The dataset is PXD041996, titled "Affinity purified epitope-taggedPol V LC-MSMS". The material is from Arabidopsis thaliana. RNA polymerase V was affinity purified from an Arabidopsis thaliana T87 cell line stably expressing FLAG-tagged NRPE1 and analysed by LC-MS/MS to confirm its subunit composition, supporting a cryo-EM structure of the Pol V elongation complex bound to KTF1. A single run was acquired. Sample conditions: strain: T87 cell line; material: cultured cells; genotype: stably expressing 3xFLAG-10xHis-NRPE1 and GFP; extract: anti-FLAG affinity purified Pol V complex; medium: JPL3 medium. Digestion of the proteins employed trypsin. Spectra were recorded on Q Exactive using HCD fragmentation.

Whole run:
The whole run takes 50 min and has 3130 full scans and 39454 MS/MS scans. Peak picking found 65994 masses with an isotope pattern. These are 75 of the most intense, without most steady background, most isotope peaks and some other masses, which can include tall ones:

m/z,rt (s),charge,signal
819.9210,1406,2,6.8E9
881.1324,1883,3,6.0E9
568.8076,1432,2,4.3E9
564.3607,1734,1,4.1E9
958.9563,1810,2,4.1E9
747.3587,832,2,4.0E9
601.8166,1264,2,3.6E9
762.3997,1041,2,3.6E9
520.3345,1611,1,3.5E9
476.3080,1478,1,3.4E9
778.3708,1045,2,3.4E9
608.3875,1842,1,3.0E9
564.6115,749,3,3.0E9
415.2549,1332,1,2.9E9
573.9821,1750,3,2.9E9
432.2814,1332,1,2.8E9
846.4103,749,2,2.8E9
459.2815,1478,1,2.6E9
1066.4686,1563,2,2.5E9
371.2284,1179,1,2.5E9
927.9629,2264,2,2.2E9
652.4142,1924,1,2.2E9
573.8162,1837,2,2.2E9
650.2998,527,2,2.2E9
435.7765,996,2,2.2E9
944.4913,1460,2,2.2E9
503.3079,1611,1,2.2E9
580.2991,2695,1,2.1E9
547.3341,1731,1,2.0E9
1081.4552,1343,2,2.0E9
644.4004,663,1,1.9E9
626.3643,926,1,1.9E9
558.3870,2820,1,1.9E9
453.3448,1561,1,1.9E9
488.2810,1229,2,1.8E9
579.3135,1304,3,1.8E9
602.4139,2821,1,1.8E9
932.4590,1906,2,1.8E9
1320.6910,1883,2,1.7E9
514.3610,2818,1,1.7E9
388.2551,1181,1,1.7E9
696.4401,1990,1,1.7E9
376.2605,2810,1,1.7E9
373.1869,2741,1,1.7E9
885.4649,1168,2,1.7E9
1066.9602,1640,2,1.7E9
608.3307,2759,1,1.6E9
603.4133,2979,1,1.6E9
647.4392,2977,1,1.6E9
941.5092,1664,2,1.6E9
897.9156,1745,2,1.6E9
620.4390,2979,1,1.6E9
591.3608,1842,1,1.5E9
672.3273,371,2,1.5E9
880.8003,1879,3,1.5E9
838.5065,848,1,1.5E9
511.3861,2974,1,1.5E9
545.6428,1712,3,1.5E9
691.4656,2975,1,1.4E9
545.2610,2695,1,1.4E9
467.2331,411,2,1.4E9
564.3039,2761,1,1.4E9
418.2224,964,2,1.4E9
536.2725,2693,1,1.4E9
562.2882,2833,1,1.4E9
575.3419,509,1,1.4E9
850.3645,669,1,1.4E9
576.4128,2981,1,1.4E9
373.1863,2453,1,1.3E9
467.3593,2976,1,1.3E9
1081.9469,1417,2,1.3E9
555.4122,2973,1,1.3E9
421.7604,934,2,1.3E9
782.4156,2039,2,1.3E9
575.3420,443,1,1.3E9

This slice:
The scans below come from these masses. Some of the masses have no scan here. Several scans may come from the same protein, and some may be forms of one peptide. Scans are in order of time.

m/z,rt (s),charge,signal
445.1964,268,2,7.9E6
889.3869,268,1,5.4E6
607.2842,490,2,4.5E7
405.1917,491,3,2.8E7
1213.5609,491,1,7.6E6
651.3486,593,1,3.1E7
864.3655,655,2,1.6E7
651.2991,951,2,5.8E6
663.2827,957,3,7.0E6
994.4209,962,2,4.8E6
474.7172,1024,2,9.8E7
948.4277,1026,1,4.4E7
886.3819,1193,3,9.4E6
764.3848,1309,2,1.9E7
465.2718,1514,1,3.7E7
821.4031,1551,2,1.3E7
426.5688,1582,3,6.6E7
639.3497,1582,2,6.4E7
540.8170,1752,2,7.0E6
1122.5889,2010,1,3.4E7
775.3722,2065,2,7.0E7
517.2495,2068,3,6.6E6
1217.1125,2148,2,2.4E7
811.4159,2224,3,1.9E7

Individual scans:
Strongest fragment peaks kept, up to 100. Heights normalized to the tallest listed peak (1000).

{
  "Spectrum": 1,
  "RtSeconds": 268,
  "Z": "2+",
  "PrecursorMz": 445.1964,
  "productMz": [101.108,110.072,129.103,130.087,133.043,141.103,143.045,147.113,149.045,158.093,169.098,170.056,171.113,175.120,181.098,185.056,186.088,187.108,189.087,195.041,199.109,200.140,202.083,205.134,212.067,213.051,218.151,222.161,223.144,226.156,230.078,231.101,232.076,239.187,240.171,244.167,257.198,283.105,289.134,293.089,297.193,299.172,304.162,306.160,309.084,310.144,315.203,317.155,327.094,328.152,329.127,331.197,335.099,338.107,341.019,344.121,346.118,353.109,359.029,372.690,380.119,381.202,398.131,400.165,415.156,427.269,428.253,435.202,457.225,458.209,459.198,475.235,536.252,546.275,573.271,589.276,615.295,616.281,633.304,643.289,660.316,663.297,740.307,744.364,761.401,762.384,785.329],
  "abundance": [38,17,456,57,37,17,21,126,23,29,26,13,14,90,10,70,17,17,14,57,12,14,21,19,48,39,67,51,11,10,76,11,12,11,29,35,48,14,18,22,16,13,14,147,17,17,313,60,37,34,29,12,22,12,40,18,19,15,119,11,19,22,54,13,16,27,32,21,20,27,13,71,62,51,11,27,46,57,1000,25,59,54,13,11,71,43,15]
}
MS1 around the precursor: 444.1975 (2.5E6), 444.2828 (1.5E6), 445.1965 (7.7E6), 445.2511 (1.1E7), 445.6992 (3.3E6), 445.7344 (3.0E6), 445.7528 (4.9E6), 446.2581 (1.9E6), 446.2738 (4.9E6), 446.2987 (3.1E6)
Annotation: 147.11: y1; 218.15: y2; 315.20: y3; 475.24: y4; 546.28: y5; 660.32: y6; 230.08: b2; 344.12: b3; 415.16: b4; 129.10: y1-18; 130.09: y1-17; 200.14: y2-18; 297.19: y3-18; 457.23: y4-18; 458.21: y4-17; 643.29: y6-17; 212.07: b2-18; 213.05: b2-17; 327.09: b3-17; 398.13: b4-17; 202.08: a2; 329.13: int AC[+57.0215]P; 346.12: int NAC[+57.0215]; 400.17: int AC[+57.0215]PA; 101.11: imm. K; 133.04: imm. C(cam)
Best hit: DNNAC[+57.0215]PAK, 99%

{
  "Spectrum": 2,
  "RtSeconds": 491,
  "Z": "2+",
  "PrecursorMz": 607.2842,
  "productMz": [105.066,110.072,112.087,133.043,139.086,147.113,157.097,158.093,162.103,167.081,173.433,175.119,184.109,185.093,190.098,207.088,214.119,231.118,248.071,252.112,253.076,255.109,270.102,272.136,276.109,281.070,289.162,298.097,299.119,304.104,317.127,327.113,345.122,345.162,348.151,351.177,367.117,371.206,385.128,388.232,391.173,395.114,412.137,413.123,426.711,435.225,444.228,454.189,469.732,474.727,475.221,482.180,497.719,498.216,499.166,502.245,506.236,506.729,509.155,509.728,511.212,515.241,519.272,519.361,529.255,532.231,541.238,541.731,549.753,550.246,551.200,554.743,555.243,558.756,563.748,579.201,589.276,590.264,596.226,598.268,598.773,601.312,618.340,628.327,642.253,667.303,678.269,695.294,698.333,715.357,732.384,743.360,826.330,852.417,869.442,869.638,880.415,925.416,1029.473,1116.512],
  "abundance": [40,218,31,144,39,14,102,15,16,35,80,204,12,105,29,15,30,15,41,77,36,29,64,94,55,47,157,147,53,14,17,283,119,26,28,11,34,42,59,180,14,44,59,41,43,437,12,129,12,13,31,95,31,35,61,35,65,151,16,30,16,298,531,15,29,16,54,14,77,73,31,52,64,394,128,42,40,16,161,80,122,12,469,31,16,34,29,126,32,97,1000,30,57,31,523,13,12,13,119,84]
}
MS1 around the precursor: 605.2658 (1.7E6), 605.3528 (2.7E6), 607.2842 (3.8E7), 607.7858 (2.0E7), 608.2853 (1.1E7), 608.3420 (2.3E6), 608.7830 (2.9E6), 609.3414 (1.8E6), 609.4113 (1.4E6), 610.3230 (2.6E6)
Annotation: 175.12: y1; 289.16: y2; 388.23: y3; 519.27: y4; 618.34: y5; 732.38: y6; 869.44: y7; 435.23: y7^2; 1029.47: y8; 515.24: y8^2; 1116.51: y9; 558.76: y9^2; 185.09: b2; 345.12: b3; 482.18: b4; 596.23: b5; 695.29: b6; 348.15: b6^2; 826.33: b7; 158.09: y1-17; 272.14: y2-17; 371.21: y3-17; 502.25: y4-17; 601.31: y5-17; 715.36: y6-17; 852.42: y7-17; 426.71: y7-17^2; 506.73: y8-17^2; 549.75: y9-18^2; 550.25: y9-17^2; 167.08: b2-18; 327.11: b3-18; 579.20: b5-17; 678.27: b6-17; 157.10: a2; 317.13: a3; 454.19: a4; 667.30: a6; 598.77: parent-17^2; 214.12: int NV; 231.12: int VM; 248.07: int SC[+57.0215]; 252.11: int HN; 270.10: int C[+57.0215]H-28; 298.10: int C[+57.0215]H; 345.16: int NVM; 351.18: int HNV; 367.12: int SC[+57.0215]H-18; 385.13: int SC[+57.0215]H; 444.23: int NVMV; 511.21: int C[+57.0215]HNV; 110.07: imm. H; 112.09: imm. R-17; 133.04: imm. C(cam)
Best hit: PSC[+57.0215]HNVMVNR, 99%

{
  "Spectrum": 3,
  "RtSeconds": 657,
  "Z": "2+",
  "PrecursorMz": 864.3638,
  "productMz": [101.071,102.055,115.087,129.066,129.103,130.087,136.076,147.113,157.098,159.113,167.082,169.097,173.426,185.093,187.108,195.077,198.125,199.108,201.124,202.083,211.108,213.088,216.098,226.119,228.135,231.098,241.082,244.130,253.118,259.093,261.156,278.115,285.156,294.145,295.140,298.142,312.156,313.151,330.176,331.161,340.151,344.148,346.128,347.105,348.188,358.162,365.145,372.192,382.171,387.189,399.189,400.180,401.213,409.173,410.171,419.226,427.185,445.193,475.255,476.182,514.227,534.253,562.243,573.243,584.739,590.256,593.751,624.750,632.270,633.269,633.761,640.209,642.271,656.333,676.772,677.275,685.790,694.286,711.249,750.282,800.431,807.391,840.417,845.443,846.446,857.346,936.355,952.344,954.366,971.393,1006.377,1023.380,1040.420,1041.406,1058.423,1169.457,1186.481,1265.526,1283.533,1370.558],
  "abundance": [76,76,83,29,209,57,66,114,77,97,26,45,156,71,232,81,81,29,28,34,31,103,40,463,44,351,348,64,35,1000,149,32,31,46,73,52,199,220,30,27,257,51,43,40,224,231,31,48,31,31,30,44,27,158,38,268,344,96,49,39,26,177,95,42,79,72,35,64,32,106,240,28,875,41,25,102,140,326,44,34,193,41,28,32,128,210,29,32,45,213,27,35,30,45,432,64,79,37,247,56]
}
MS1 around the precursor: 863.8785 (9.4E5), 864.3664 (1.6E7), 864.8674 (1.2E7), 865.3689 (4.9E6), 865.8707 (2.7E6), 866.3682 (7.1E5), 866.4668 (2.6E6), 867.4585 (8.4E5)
Annotation: 147.11: y1; 261.16: y2; 348.19: y3; 419.23: y4; 534.25: y5; 694.29: y6; 857.35: y7; 971.39: y8; 1058.42: y9; 1186.48: y10; 1283.53: y11; 642.27: y11^2; 1370.56: y12; 685.79: y12^2; 259.09: b2; 358.16: b3; 445.19: b4; 129.10: y1-18; 130.09: y1-17; 244.13: y2-17; 330.18: y3-18; 331.16: y3-17; 401.21: y4-18; 954.37: y8-17; 1040.42: y9-18; 1041.41: y9-17; 1169.46: y10-17; 584.74: y10-18^2; 1265.53: y11-18; 633.27: y11-18^2; 633.76: y11-17^2; 677.28: y12-17^2; 241.08: b2-18; 340.15: b3-18; 427.19: b4-18; 102.06: a1; 231.10: a2; 157.10: int SP-28; 159.11: int VS-28; 167.08: int SP-18; 169.10: int VS-18; 185.09: int SP; 187.11: int VS; 198.13: int PQ-28; 202.08: int SN; 216.10: int QS; 226.12: int PQ; 278.12: int NY; 295.14: int SPQ-18; 313.15: int SPQ; 347.11: int C[+57.0215]DA; 365.15: int SNY; 400.18: int SPQS; 590.26: int PQSNY; 101.07: imm. Q; 136.08: imm. Y
Best hit: EEVSPQSNYC[+57.0215]DASNK, 99%

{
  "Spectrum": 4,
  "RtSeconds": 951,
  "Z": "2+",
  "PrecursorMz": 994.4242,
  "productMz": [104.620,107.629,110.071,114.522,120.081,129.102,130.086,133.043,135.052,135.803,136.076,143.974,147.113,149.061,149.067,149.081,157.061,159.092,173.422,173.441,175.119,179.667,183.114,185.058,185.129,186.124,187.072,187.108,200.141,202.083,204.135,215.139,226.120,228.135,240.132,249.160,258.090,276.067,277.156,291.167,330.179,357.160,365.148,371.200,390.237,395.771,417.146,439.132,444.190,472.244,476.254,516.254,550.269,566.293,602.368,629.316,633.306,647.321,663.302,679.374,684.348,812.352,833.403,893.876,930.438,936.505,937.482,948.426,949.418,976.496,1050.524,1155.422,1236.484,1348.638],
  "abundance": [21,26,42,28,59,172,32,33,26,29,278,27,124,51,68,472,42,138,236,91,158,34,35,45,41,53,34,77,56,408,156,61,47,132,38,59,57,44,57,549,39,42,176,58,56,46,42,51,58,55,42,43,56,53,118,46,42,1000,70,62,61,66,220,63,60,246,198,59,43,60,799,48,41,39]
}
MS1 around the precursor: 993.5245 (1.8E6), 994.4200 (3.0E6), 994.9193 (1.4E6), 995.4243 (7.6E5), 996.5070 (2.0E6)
Annotation: 147.11: y1; 204.14: y2; 291.17: y3; 390.24: y4; 550.27: y5; 647.32: y6; 833.40: y7; 948.43: y8; 1348.64: y12; 812.35: y14^2; 893.88: y15^2; 202.08: b2; 365.15: b3; 129.10: y1-18; 130.09: y1-17; 186.12: y2-18; 187.11: y2-17; 629.32: y6-18; 185.06: b2-17; 187.07: int DA; 258.09: int PC[+57.0215]; 276.07: int C[+57.0215]D; 330.18: int SNK; 357.16: int PC[+57.0215]V; 439.13: int YC[+57.0215]D; 444.19: int PC[+57.0215]VS; 133.04: imm. C(cam); 136.08: imm. Y; 159.09: imm. W
Best hit: SNYC[+57.0215]DASNKDWPC[+57.0215]VSGK, 99%

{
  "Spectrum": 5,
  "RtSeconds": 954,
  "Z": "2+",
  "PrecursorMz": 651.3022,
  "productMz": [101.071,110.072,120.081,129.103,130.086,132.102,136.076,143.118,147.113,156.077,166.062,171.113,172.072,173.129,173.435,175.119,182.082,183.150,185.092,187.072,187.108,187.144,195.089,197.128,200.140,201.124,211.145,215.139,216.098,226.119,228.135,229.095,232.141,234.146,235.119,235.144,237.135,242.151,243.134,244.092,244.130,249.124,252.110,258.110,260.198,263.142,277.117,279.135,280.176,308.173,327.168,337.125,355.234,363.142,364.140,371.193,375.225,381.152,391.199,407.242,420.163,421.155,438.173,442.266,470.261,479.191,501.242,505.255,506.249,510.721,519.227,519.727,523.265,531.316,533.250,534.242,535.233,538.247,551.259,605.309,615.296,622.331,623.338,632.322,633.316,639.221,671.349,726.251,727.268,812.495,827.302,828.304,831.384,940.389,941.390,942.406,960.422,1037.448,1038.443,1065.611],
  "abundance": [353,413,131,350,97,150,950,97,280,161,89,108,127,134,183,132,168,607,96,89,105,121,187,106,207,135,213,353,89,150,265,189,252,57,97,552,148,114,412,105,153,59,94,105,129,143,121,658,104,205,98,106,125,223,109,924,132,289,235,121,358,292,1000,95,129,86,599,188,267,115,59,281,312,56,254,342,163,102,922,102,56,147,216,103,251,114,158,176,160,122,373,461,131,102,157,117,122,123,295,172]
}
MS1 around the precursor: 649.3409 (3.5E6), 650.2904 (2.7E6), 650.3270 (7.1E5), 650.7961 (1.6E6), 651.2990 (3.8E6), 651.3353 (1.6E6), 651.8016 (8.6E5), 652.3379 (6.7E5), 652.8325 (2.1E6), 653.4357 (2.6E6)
Annotation: 175.12: y1; 232.14: y2; 501.24: y5; 671.35: y7; 831.38: y8; 960.42: y9; 172.07: b2; 229.10: b3; 942.41: y9-18
Best hit: NGGLEC[+57.0215]GIPGDGR, 90%

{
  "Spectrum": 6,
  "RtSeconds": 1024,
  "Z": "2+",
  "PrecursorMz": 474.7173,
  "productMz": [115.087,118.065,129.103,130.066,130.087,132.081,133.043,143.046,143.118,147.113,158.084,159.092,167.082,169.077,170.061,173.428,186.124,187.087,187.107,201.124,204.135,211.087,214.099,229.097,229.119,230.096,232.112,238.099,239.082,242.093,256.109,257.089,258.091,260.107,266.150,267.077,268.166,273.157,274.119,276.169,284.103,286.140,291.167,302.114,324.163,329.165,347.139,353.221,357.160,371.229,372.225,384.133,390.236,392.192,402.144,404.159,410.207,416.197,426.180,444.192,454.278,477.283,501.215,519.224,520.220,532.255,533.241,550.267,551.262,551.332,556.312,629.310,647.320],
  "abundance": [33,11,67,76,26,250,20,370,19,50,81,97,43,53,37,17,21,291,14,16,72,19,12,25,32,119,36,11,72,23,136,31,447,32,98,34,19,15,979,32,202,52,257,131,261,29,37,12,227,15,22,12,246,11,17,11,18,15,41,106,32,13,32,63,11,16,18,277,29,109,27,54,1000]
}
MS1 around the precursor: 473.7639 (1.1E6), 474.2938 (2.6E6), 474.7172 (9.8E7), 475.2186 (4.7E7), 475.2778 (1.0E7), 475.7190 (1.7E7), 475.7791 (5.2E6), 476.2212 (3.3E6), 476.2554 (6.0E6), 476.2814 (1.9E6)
Relative to scan 4, this peptide measures about 1039.41 Da lighter. The peaks in common include scan 4's y1, y2, y3, y4, y5 and y6.
Annotation: 147.11: y1; 204.14: y2; 291.17: y3; 390.24: y4; 550.27: y5; 647.32: y6; 324.16: y6^2; 302.11: b2; 129.10: y1-18; 130.09: y1-17; 186.12: y2-18; 187.11: y2-17; 273.16: y3-18; 372.23: y4-18; 532.26: y5-18; 533.24: y5-17; 629.31: y6-18; 284.10: b2-18; 274.12: a2; 230.10: int PC[+57.0215]-28; 232.11: int C[+57.0215]V-28; 258.09: int PC[+57.0215]; 260.11: int C[+57.0215]V; 347.14: int C[+57.0215]VS; 357.16: int PC[+57.0215]V; 404.16: int C[+57.0215]VSG; 444.19: int PC[+57.0215]VS; 501.22: int PC[+57.0215]VSG; 133.04: imm. C(cam); 159.09: imm. W
Best hit: DWPC[+57.0215]VSGK, 99%

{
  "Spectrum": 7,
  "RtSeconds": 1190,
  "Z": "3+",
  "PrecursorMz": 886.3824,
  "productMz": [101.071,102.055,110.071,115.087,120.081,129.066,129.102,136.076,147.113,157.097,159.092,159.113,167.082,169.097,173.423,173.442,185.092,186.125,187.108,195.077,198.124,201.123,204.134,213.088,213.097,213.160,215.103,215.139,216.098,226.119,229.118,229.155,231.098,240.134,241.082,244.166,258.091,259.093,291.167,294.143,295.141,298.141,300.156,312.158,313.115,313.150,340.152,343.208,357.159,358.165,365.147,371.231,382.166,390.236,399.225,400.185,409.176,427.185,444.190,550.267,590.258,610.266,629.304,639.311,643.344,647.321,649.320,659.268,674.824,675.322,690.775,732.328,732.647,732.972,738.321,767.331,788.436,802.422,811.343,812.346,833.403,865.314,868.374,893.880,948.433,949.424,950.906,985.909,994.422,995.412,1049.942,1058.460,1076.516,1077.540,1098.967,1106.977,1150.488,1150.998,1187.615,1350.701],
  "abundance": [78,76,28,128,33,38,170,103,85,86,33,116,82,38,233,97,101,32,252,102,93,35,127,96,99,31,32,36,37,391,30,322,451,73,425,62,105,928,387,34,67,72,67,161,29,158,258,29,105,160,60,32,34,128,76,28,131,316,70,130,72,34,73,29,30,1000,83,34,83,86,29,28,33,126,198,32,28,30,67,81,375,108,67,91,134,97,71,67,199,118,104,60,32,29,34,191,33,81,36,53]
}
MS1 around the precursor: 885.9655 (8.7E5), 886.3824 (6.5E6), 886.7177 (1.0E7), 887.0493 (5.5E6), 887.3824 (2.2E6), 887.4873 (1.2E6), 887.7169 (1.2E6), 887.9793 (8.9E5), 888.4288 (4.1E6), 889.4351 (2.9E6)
Against scan 4, this peptide measures about 669.29 Da heavier. Shared peaks include that scan's y3, y4, y5, y6, y7, y8, y14^2 and y15^2.
Annotation: 147.11: y1; 204.13: y2; 291.17: y3; 390.24: y4; 550.27: y5; 647.32: y6; 833.40: y7; 948.43: y8; 1076.52: y9; 639.31: y11^2; 674.82: y12^2; 732.33: y13^2; 812.35: y14^2; 893.88: y15^2; 950.91: y16^2; 994.42: y17^2; 1058.46: y18^2; 1106.98: y19^2; 1150.49: y20^2; 767.33: y20^3; 259.09: b2; 358.17: b3; 129.10: y1-18; 186.13: y2-18; 187.11: y2-17; 629.30: y6-18; 985.91: y17-17^2; 1049.94: y18-17^2; 241.08: b2-18; 340.15: b3-18; 427.19: b4-18; 102.06: a1; 231.10: a2; 157.10: int SP-28; 167.08: int SP-18; 185.09: int SP; 198.12: int PQ-28; 201.12: int EV-28; 216.10: int QS; 226.12: int PQ; 229.12: int EV; 258.09: int PC[+57.0215]; 295.14: int SPQ-18; 313.15: int SPQ; 357.16: int PC[+57.0215]V; 365.15: int SNY; 400.19: int SPQS; 444.19: int PC[+57.0215]VS; 590.26: int PQSNY; 101.07: imm. Q; 136.08: imm. Y; 159.09: imm. W; 675.32: y12^2 M+1; 1151.00: y20^2 M+1
Best hit: EEVSPQSNYC[+57.0215]DASNKDWPC[+57.0215]VSGK, 99%

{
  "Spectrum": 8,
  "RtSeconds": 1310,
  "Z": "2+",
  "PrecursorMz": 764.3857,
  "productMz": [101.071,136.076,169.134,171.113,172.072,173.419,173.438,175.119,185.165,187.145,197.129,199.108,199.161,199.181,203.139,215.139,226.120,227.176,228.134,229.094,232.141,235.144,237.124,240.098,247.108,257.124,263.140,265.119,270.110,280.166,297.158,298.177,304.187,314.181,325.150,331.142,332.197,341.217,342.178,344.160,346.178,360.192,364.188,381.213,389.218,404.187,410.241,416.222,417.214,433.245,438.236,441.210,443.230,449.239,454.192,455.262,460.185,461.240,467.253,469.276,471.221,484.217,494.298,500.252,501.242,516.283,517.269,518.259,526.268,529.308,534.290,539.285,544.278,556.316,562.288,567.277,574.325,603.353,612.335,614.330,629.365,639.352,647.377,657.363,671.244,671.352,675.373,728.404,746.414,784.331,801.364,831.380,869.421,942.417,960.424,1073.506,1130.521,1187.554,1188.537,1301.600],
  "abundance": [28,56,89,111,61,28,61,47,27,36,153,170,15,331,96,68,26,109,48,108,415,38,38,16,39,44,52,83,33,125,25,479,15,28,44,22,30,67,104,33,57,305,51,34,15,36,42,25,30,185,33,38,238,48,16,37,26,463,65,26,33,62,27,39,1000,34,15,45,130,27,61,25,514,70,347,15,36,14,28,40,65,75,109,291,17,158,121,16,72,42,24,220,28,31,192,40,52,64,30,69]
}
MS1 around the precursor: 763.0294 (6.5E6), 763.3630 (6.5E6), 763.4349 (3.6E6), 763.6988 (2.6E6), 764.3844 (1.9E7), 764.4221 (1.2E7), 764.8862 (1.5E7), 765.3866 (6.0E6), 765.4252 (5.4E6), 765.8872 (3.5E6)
Relative to scan 5, this peptide measures about 226.17 Da heavier. Shared peaks include scan 5's y1, y2, y5, y7, y8 and y9. Shifted by that mass: that scan's b3 to 455.26 (b5 here).
Annotation: 175.12: y1; 232.14: y2; 404.19: y4; 501.24: y5; 614.33: y6; 671.35: y7; 831.38: y8; 960.42: y9; 1073.51: y10; 1130.52: y11; 1187.55: y12; 1301.60: y13; 227.18: b2; 341.22: b3; 455.26: b5; 484.22: y5-17; 942.42: y9-18; 381.21: b4-17; 438.24: b5-17; 199.18: a2; 228.13: int GGL; 229.09: int NGG; 270.11: int PGD; 331.14: int C[+57.0215]GI; 342.18: int INGG; 460.19: int GLEC[+57.0215]
Best hit: IINGGLEC[+57.0215]GIPGDGR, 99%

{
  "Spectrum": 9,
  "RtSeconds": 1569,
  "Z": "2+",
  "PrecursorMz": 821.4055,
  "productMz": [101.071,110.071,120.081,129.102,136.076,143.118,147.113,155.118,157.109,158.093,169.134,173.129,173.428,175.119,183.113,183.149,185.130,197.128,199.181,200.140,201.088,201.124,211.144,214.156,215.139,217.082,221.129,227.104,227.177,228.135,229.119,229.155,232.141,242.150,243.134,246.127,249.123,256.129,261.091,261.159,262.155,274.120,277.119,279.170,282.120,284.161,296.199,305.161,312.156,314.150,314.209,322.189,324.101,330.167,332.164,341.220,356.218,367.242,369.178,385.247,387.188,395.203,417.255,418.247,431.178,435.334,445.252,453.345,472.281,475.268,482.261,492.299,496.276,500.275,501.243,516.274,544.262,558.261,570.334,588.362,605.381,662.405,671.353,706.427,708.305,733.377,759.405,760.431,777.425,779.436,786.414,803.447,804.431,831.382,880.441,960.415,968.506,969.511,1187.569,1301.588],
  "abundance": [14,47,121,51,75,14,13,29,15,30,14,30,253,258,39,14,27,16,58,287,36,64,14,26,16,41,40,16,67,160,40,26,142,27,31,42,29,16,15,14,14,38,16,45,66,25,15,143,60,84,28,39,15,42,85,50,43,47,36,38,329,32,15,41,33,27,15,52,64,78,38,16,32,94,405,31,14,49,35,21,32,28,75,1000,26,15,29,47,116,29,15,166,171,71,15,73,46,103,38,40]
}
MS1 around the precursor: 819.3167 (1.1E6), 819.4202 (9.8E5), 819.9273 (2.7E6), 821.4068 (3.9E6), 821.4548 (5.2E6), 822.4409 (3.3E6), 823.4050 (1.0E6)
Against scan 8, this peptide measures about 114.04 Da heavier. Recurring here: that scan's y1, y2, y5, y7, y8, y9 and y13. Shifted by that mass: scan 8's b2 to 341.22 (b3 here).
Annotation: 175.12: y1; 232.14: y2; 501.24: y5; 671.35: y7; 831.38: y8; 960.42: y9; 1301.59: y13; 228.14: b2; 341.22: b3; 157.11: y1-18; 158.09: y1-17; 200.14: a2
Best hit: NIINGGLEC[+57.0215]GIPGDGR, 99%

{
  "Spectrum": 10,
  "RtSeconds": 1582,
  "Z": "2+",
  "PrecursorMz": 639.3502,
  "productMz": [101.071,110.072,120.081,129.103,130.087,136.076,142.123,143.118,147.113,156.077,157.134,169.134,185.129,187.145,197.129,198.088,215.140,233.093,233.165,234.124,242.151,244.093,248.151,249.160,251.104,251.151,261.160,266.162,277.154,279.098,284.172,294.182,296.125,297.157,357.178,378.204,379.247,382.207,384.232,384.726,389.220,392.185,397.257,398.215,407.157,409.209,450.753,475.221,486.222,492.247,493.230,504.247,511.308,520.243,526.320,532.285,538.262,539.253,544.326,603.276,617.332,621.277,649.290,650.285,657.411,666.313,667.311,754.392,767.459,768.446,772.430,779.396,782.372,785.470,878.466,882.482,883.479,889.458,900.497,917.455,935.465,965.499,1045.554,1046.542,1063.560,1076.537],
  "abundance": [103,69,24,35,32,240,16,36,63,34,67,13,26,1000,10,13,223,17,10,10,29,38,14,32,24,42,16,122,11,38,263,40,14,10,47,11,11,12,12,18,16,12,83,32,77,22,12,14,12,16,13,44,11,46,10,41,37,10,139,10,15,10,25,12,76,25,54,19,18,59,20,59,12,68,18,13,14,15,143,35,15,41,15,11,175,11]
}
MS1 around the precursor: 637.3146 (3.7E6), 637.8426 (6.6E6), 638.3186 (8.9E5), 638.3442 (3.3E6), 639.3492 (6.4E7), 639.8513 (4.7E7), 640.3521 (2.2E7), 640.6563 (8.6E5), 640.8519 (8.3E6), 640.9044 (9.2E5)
Annotation: 147.11: y1; 284.17: y2; 397.26: y3; 544.33: y4; 657.41: y5; 785.47: y6; 900.50: y7; 450.75: y7^2; 1063.56: y8; 532.29: y8^2; 215.14: b2; 378.20: b3; 493.23: b4; 129.10: y1-18; 130.09: y1-17; 266.16: y2-18; 379.25: y3-18; 768.45: y6-17; 384.73: y6-17^2; 882.48: y7-18; 1045.55: y8-18; 1046.54: y8-17; 197.13: b2-18; 475.22: b4-18; 603.28: b5-18; 187.15: a2; 233.17: int IF-28; 242.15: int QI; 244.09: int DQ; 249.16: int LY-28; 251.10: int YD-28; 251.15: int IH; 261.16: int IF; 277.15: int LY; 279.10: int YD; 357.18: int DQI; 389.22: int QIF; 392.19: int LYD; 407.16: int YDQ; 504.25: int DQIF; 511.31: int IFIH; 520.24: int LYDQ; 101.07: imm. Q; 110.07: imm. H; 120.08: imm. F; 136.08: imm. Y; 883.48: y7-18 M+1
Best hit: TLYDQIFIHK, 99%

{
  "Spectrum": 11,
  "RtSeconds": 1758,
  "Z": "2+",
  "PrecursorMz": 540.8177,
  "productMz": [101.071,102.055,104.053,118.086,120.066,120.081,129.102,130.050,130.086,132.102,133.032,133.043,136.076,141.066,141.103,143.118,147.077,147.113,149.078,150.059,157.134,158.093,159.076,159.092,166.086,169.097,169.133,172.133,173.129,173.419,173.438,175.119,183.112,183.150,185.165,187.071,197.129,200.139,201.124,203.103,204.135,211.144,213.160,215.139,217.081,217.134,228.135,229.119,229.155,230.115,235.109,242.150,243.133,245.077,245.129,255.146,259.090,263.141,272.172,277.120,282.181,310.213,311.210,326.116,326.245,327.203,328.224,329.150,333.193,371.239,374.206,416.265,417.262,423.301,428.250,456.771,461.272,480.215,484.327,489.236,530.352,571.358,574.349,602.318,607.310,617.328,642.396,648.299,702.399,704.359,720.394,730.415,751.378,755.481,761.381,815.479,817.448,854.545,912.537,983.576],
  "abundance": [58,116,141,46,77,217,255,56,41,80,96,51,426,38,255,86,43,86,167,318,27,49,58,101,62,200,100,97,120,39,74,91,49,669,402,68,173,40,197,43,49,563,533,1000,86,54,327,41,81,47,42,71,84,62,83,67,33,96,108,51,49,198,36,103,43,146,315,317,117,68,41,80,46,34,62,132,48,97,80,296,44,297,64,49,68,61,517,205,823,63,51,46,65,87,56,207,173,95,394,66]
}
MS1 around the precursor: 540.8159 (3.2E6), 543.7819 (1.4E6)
Annotation: 175.12: y1; 272.17: y2; 371.24: y3; 484.33: y4; 571.36: y5; 702.40: y6; 815.48: y7; 912.54: y8; 456.77: y8^2; 983.58: y9; 169.10: b2; 158.09: y1-17; 255.15: y2-17; 141.10: a2; 282.18: int API; 310.21: int LVP; 104.05: imm. M
Best hit: PAPIMSLVPR, 99%

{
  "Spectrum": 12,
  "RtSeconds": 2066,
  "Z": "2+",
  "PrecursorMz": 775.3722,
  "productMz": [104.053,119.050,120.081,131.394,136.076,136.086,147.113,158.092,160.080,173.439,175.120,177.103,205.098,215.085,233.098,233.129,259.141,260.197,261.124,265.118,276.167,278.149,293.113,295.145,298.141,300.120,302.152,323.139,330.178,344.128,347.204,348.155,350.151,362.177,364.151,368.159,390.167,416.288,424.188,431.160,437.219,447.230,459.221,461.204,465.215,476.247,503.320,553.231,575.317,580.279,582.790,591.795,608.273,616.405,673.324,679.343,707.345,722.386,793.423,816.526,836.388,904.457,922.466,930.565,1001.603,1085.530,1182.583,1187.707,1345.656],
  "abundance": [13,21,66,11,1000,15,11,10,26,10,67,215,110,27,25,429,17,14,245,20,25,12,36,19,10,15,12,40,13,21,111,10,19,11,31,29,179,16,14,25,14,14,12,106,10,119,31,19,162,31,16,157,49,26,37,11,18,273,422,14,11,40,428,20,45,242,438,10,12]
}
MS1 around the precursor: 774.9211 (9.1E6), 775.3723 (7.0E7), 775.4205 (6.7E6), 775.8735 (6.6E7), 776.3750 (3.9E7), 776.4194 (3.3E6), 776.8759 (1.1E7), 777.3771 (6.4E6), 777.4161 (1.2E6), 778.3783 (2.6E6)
Annotation: 175.12: y1; 276.17: y2; 347.20: y3; 476.25: y4; 575.32: y5; 722.39: y6; 793.42: y7; 922.47: y8; 1085.53: y9; 1182.58: y10; 591.80: y10^2; 1345.66: y11; 673.32: y11^2; 205.10: b2; 368.16: b3; 465.22: b4; 158.09: y1-17; 259.14: y2-17; 330.18: y3-17; 459.22: y4-17; 904.46: y8-18; 582.79: y10-18^2; 350.15: b3-18; 177.10: a2; 437.22: a4; 233.13: int YP-28; 261.12: int YP; 265.12: int YE-28; 293.11: int YE; 348.16: int EAF; 364.15: int YEA; 390.17: int PYE; 424.19: int YPY; 461.20: int PYEA; 553.23: int YPYE; 608.27: int PYEAF; 707.35: int PYEAFV; 120.08: imm. F; 136.08: imm. Y
Best hit: GFYPYEAFVEATR, 99%

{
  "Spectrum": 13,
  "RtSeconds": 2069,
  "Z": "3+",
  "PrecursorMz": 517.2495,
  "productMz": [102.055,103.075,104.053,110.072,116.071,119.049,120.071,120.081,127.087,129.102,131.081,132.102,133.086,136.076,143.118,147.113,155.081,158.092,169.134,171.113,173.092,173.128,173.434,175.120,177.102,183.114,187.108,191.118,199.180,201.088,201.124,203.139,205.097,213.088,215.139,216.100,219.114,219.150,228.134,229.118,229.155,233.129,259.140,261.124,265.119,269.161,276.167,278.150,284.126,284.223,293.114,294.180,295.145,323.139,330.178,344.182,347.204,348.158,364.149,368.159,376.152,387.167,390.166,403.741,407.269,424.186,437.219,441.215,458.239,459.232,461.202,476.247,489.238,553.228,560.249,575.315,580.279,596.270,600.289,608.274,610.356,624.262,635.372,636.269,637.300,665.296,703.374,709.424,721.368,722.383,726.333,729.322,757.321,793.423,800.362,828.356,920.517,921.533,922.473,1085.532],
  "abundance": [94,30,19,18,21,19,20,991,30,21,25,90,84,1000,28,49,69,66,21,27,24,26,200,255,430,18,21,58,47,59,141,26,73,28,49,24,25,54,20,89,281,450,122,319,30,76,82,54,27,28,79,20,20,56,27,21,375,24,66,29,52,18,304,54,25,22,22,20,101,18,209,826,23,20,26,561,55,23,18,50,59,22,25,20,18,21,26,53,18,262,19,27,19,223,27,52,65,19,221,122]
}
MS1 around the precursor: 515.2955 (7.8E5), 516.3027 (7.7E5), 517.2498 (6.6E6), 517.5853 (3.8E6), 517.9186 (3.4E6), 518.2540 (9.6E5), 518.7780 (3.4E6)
The same neutral mass as scan 12, in a different charge state and at about the same time. The peaks in common include that scan's y2, y3, y4, y5, y6, y7, y8 and y9.
Annotation: 175.12: y1; 276.17: y2; 347.20: y3; 476.25: y4; 575.32: y5; 722.38: y6; 793.42: y7; 922.47: y8; 1085.53: y9; 205.10: b2; 368.16: b3; 757.32: b6; 828.36: b7; 158.09: y1-17; 259.14: y2-17; 330.18: y3-17; 458.24: y4-18; 177.10: a2; 729.32: a6; 800.36: a7; 155.08: int AT-18; 173.09: int AT; 191.12: int AF-28; 201.09: int EA; 201.12: int VE-28; 219.11: int AF; 229.12: int VE; 233.13: int YP-28; 261.12: int YP; 265.12: int YE-28; 293.11: int YE; 348.16: int EAF; 364.15: int YEA; 390.17: int PYE; 424.19: int YPY; 461.20: int PYEA; 553.23: int YPYE; 608.27: int PYEAF; 102.06: imm. E; 120.08: imm. F; 136.08: imm. Y
Best hit: GFYPYEAFVEATR, 99%

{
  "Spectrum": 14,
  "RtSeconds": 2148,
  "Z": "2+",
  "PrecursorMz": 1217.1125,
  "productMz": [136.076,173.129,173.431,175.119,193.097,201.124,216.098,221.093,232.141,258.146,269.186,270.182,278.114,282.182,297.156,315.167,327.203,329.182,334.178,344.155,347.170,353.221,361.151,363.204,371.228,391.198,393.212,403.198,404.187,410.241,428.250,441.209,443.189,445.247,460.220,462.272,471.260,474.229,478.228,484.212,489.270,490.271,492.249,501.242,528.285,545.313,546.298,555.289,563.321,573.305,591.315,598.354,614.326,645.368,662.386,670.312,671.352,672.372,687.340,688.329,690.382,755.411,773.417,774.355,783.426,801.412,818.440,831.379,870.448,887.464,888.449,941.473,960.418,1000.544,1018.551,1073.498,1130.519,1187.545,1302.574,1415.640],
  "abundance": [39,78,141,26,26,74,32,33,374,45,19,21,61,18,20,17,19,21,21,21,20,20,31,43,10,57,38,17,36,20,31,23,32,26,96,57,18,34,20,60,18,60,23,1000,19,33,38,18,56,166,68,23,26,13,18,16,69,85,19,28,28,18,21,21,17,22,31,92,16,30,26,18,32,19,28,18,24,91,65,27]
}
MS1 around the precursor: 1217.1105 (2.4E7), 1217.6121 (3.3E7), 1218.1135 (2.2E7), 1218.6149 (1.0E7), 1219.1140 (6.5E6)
Relative to scan 9, this peptide measures about 791.41 Da heavier. Shared peaks include that scan's y1, y2, y5, y7, y8 and y9.
Annotation: 175.12: y1; 232.14: y2; 347.17: y3; 404.19: y4; 501.24: y5; 614.33: y6; 671.35: y7; 831.38: y8; 960.42: y9; 1073.50: y10; 1130.52: y11; 1187.55: y12; 1302.57: y13; 1415.64: y14; 201.12: b2; 258.15: b3; 478.23: b5; 591.32: b6; 690.38: b7; 1018.55: b10; 484.21: y5-17; 403.20: b4-18; 460.22: b5-18; 573.31: b6-18; 672.37: b7-18; 773.42: b8-18; 887.46: b9-18; 888.45: b9-17; 1000.54: b10-18; 173.13: a2; 563.32: a6; 662.39: a7; 193.10: int GY-28; 216.10: int TN; 221.09: int GY; 270.18: int GLV; 278.11: int GYG; 297.16: int VTN-18; 315.17: int VTN; 329.18: int TNI; 334.18: int YGL; 371.23: int GLVT; 391.20: int GYGL; 428.25: int LVTN; 136.08: imm. Y
Best hit: TVGYGLVTNIIN[+0.9840]GGLEC[+57.0215]GIPGDGR, 90%

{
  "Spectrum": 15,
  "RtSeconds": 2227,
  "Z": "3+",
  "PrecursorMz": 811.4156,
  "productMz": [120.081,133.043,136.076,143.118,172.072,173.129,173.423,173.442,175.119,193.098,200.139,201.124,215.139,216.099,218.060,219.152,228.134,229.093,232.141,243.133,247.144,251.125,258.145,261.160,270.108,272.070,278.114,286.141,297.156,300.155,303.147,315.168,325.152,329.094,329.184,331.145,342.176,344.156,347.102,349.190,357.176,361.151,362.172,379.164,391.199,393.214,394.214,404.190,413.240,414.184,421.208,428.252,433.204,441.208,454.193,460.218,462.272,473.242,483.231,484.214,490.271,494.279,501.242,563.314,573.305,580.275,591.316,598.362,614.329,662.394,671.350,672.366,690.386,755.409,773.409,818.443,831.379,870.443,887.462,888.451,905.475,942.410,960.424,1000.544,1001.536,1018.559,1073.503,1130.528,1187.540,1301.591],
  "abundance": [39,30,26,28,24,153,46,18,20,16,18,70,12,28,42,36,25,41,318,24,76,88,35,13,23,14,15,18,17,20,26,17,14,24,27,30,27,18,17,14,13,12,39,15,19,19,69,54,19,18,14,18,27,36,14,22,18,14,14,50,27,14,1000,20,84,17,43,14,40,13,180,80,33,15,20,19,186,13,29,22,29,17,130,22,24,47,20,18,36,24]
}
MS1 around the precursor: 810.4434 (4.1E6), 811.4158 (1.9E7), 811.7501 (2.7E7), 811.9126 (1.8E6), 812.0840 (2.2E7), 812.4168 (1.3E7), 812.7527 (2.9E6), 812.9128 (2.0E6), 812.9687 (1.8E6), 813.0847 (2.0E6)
Against scan 14, the neutral mass is about 0.99 Da lighter. Recurring here: that scan's y5, y6, y7, y8, y9, y10, y11 and y12. Moved by the same mass: scan 14's y13 to 1301.59.
Annotation: 175.12: y1; 232.14: y2; 404.19: y4; 501.24: y5; 251.13: y5^2; 614.33: y6; 671.35: y7; 831.38: y8; 960.42: y9; 1073.50: y10; 1130.53: y11; 1187.54: y12; 1301.59: y13; 201.12: b2; 258.15: b3; 421.21: b4; 591.32: b6; 690.39: b7; 905.48: b9; 1018.56: b10; 483.23: y5-18; 484.21: y5-17; 942.41: y9-18; 460.22: b5-18; 573.31: b6-18; 887.46: b9-18; 888.45: b9-17; 1000.54: b10-18; 1001.54: b10-17; 173.13: a2; 393.21: a4; 172.07: int NG; 200.14: int NI-28; 215.14: int LE-28; 216.10: int TN; 218.06: int C[+57.0215]G; 228.13: int NI; 229.09: int NGG; 243.13: int LE; 270.11: int PGD; 278.11: int GYG; 297.16: int VTN-18; 300.16: int GLE; 315.17: int VTN; 329.09: int EC[+57.0215]G-18; 329.18: int TNI; 331.15: int C[+57.0215]GI; 342.18: int INGG; 347.10: int EC[+57.0215]G; 357.18: int GGLE; 391.20: int GYGL; 428.25: int LVTN; 133.04: imm. C(cam); 136.08: imm. Y
Best hit: TVGYGLVTNIINGGLEC[+57.0215]GIPGDGR, 99%

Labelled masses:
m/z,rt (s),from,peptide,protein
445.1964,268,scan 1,DNNAC[+57.0215]PAK,Glycoside hydrolase family 19 catalytic domain-containing protein (A0A654FL20)
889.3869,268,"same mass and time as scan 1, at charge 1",DNNAC[+57.0215]PAK,Glycoside hydrolase family 19 catalytic domain-containing protein (A0A654FL20)
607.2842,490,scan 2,PSC[+57.0215]HNVMVNR,Glycoside hydrolase family 19 catalytic domain-containing protein (A0A654FL20)
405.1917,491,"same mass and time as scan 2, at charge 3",PSC[+57.0215]HNVMVNR,Glycoside hydrolase family 19 catalytic domain-containing protein (A0A654FL20)
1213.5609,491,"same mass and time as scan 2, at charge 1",PSC[+57.0215]HNVMVNR,Glycoside hydrolase family 19 catalytic domain-containing protein (A0A654FL20)
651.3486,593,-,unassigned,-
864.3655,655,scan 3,EEVSPQSNYC[+57.0215]DASNK,Glycoside hydrolase family 19 catalytic domain-containing protein (A0A654FL20)
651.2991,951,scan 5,NGGLEC[+57.0215]GIPGDGR,Glycoside hydrolase family 19 catalytic domain-containing protein (A0A654FL20)
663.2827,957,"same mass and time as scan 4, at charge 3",SNYC[+57.0215]DASNKDWPC[+57.0215]VSGK,Glycoside hydrolase family 19 catalytic domain-containing protein (A0A654FL20)
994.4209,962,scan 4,SNYC[+57.0215]DASNKDWPC[+57.0215]VSGK,Glycoside hydrolase family 19 catalytic domain-containing protein (A0A654FL20)
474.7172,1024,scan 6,DWPC[+57.0215]VSGK,Glycoside hydrolase family 19 catalytic domain-containing protein (A0A654FL20)
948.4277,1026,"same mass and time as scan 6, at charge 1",DWPC[+57.0215]VSGK,Glycoside hydrolase family 19 catalytic domain-containing protein (A0A654FL20)
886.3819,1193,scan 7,EEVSPQSNYC[+57.0215]DASNKDWPC[+57.0215]VSGK,Glycoside hydrolase family 19 catalytic domain-containing protein (A0A654FL20)
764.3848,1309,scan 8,IINGGLEC[+57.0215]GIPGDGR,Glycoside hydrolase family 19 catalytic domain-containing protein (A0A654FL20)
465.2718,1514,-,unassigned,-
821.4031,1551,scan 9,NIINGGLEC[+57.0215]GIPGDGR,Glycoside hydrolase family 19 catalytic domain-containing protein (A0A654FL20)
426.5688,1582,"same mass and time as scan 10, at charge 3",TLYDQIFIHK,Glycoside hydrolase family 19 catalytic domain-containing protein (A0A654FL20)
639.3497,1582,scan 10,TLYDQIFIHK,Glycoside hydrolase family 19 catalytic domain-containing protein (A0A654FL20)
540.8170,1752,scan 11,PAPIMSLVPR,Glycoside hydrolase family 19 catalytic domain-containing protein (A0A654FL20)
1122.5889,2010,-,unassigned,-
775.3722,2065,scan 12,GFYPYEAFVEATR,Glycoside hydrolase family 19 catalytic domain-containing protein (A0A654FL20)
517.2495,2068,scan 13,GFYPYEAFVEATR,Glycoside hydrolase family 19 catalytic domain-containing protein (A0A654FL20)
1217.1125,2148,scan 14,TVGYGLVTNIIN[+0.9840]GGLEC[+57.0215]GIPGDGR,Glycoside hydrolase family 19 catalytic domain-containing protein (A0A654FL20)
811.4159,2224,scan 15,TVGYGLVTNIINGGLEC[+57.0215]GIPGDGR,Glycoside hydrolase family 19 catalytic domain-containing protein (A0A654FL20)

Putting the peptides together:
- Scans 1, 2, 3, 4, 5, 6, 7, 8, 9, 10, 11, 12, 13, 14 and 15: 13 peptides of Glycoside hydrolase family 19 catalytic domain-containing protein (At4g01700, A0A654FL20). These scans cover residues 35-75, 124-146, 203-212 and 225-248 of its 280 residues.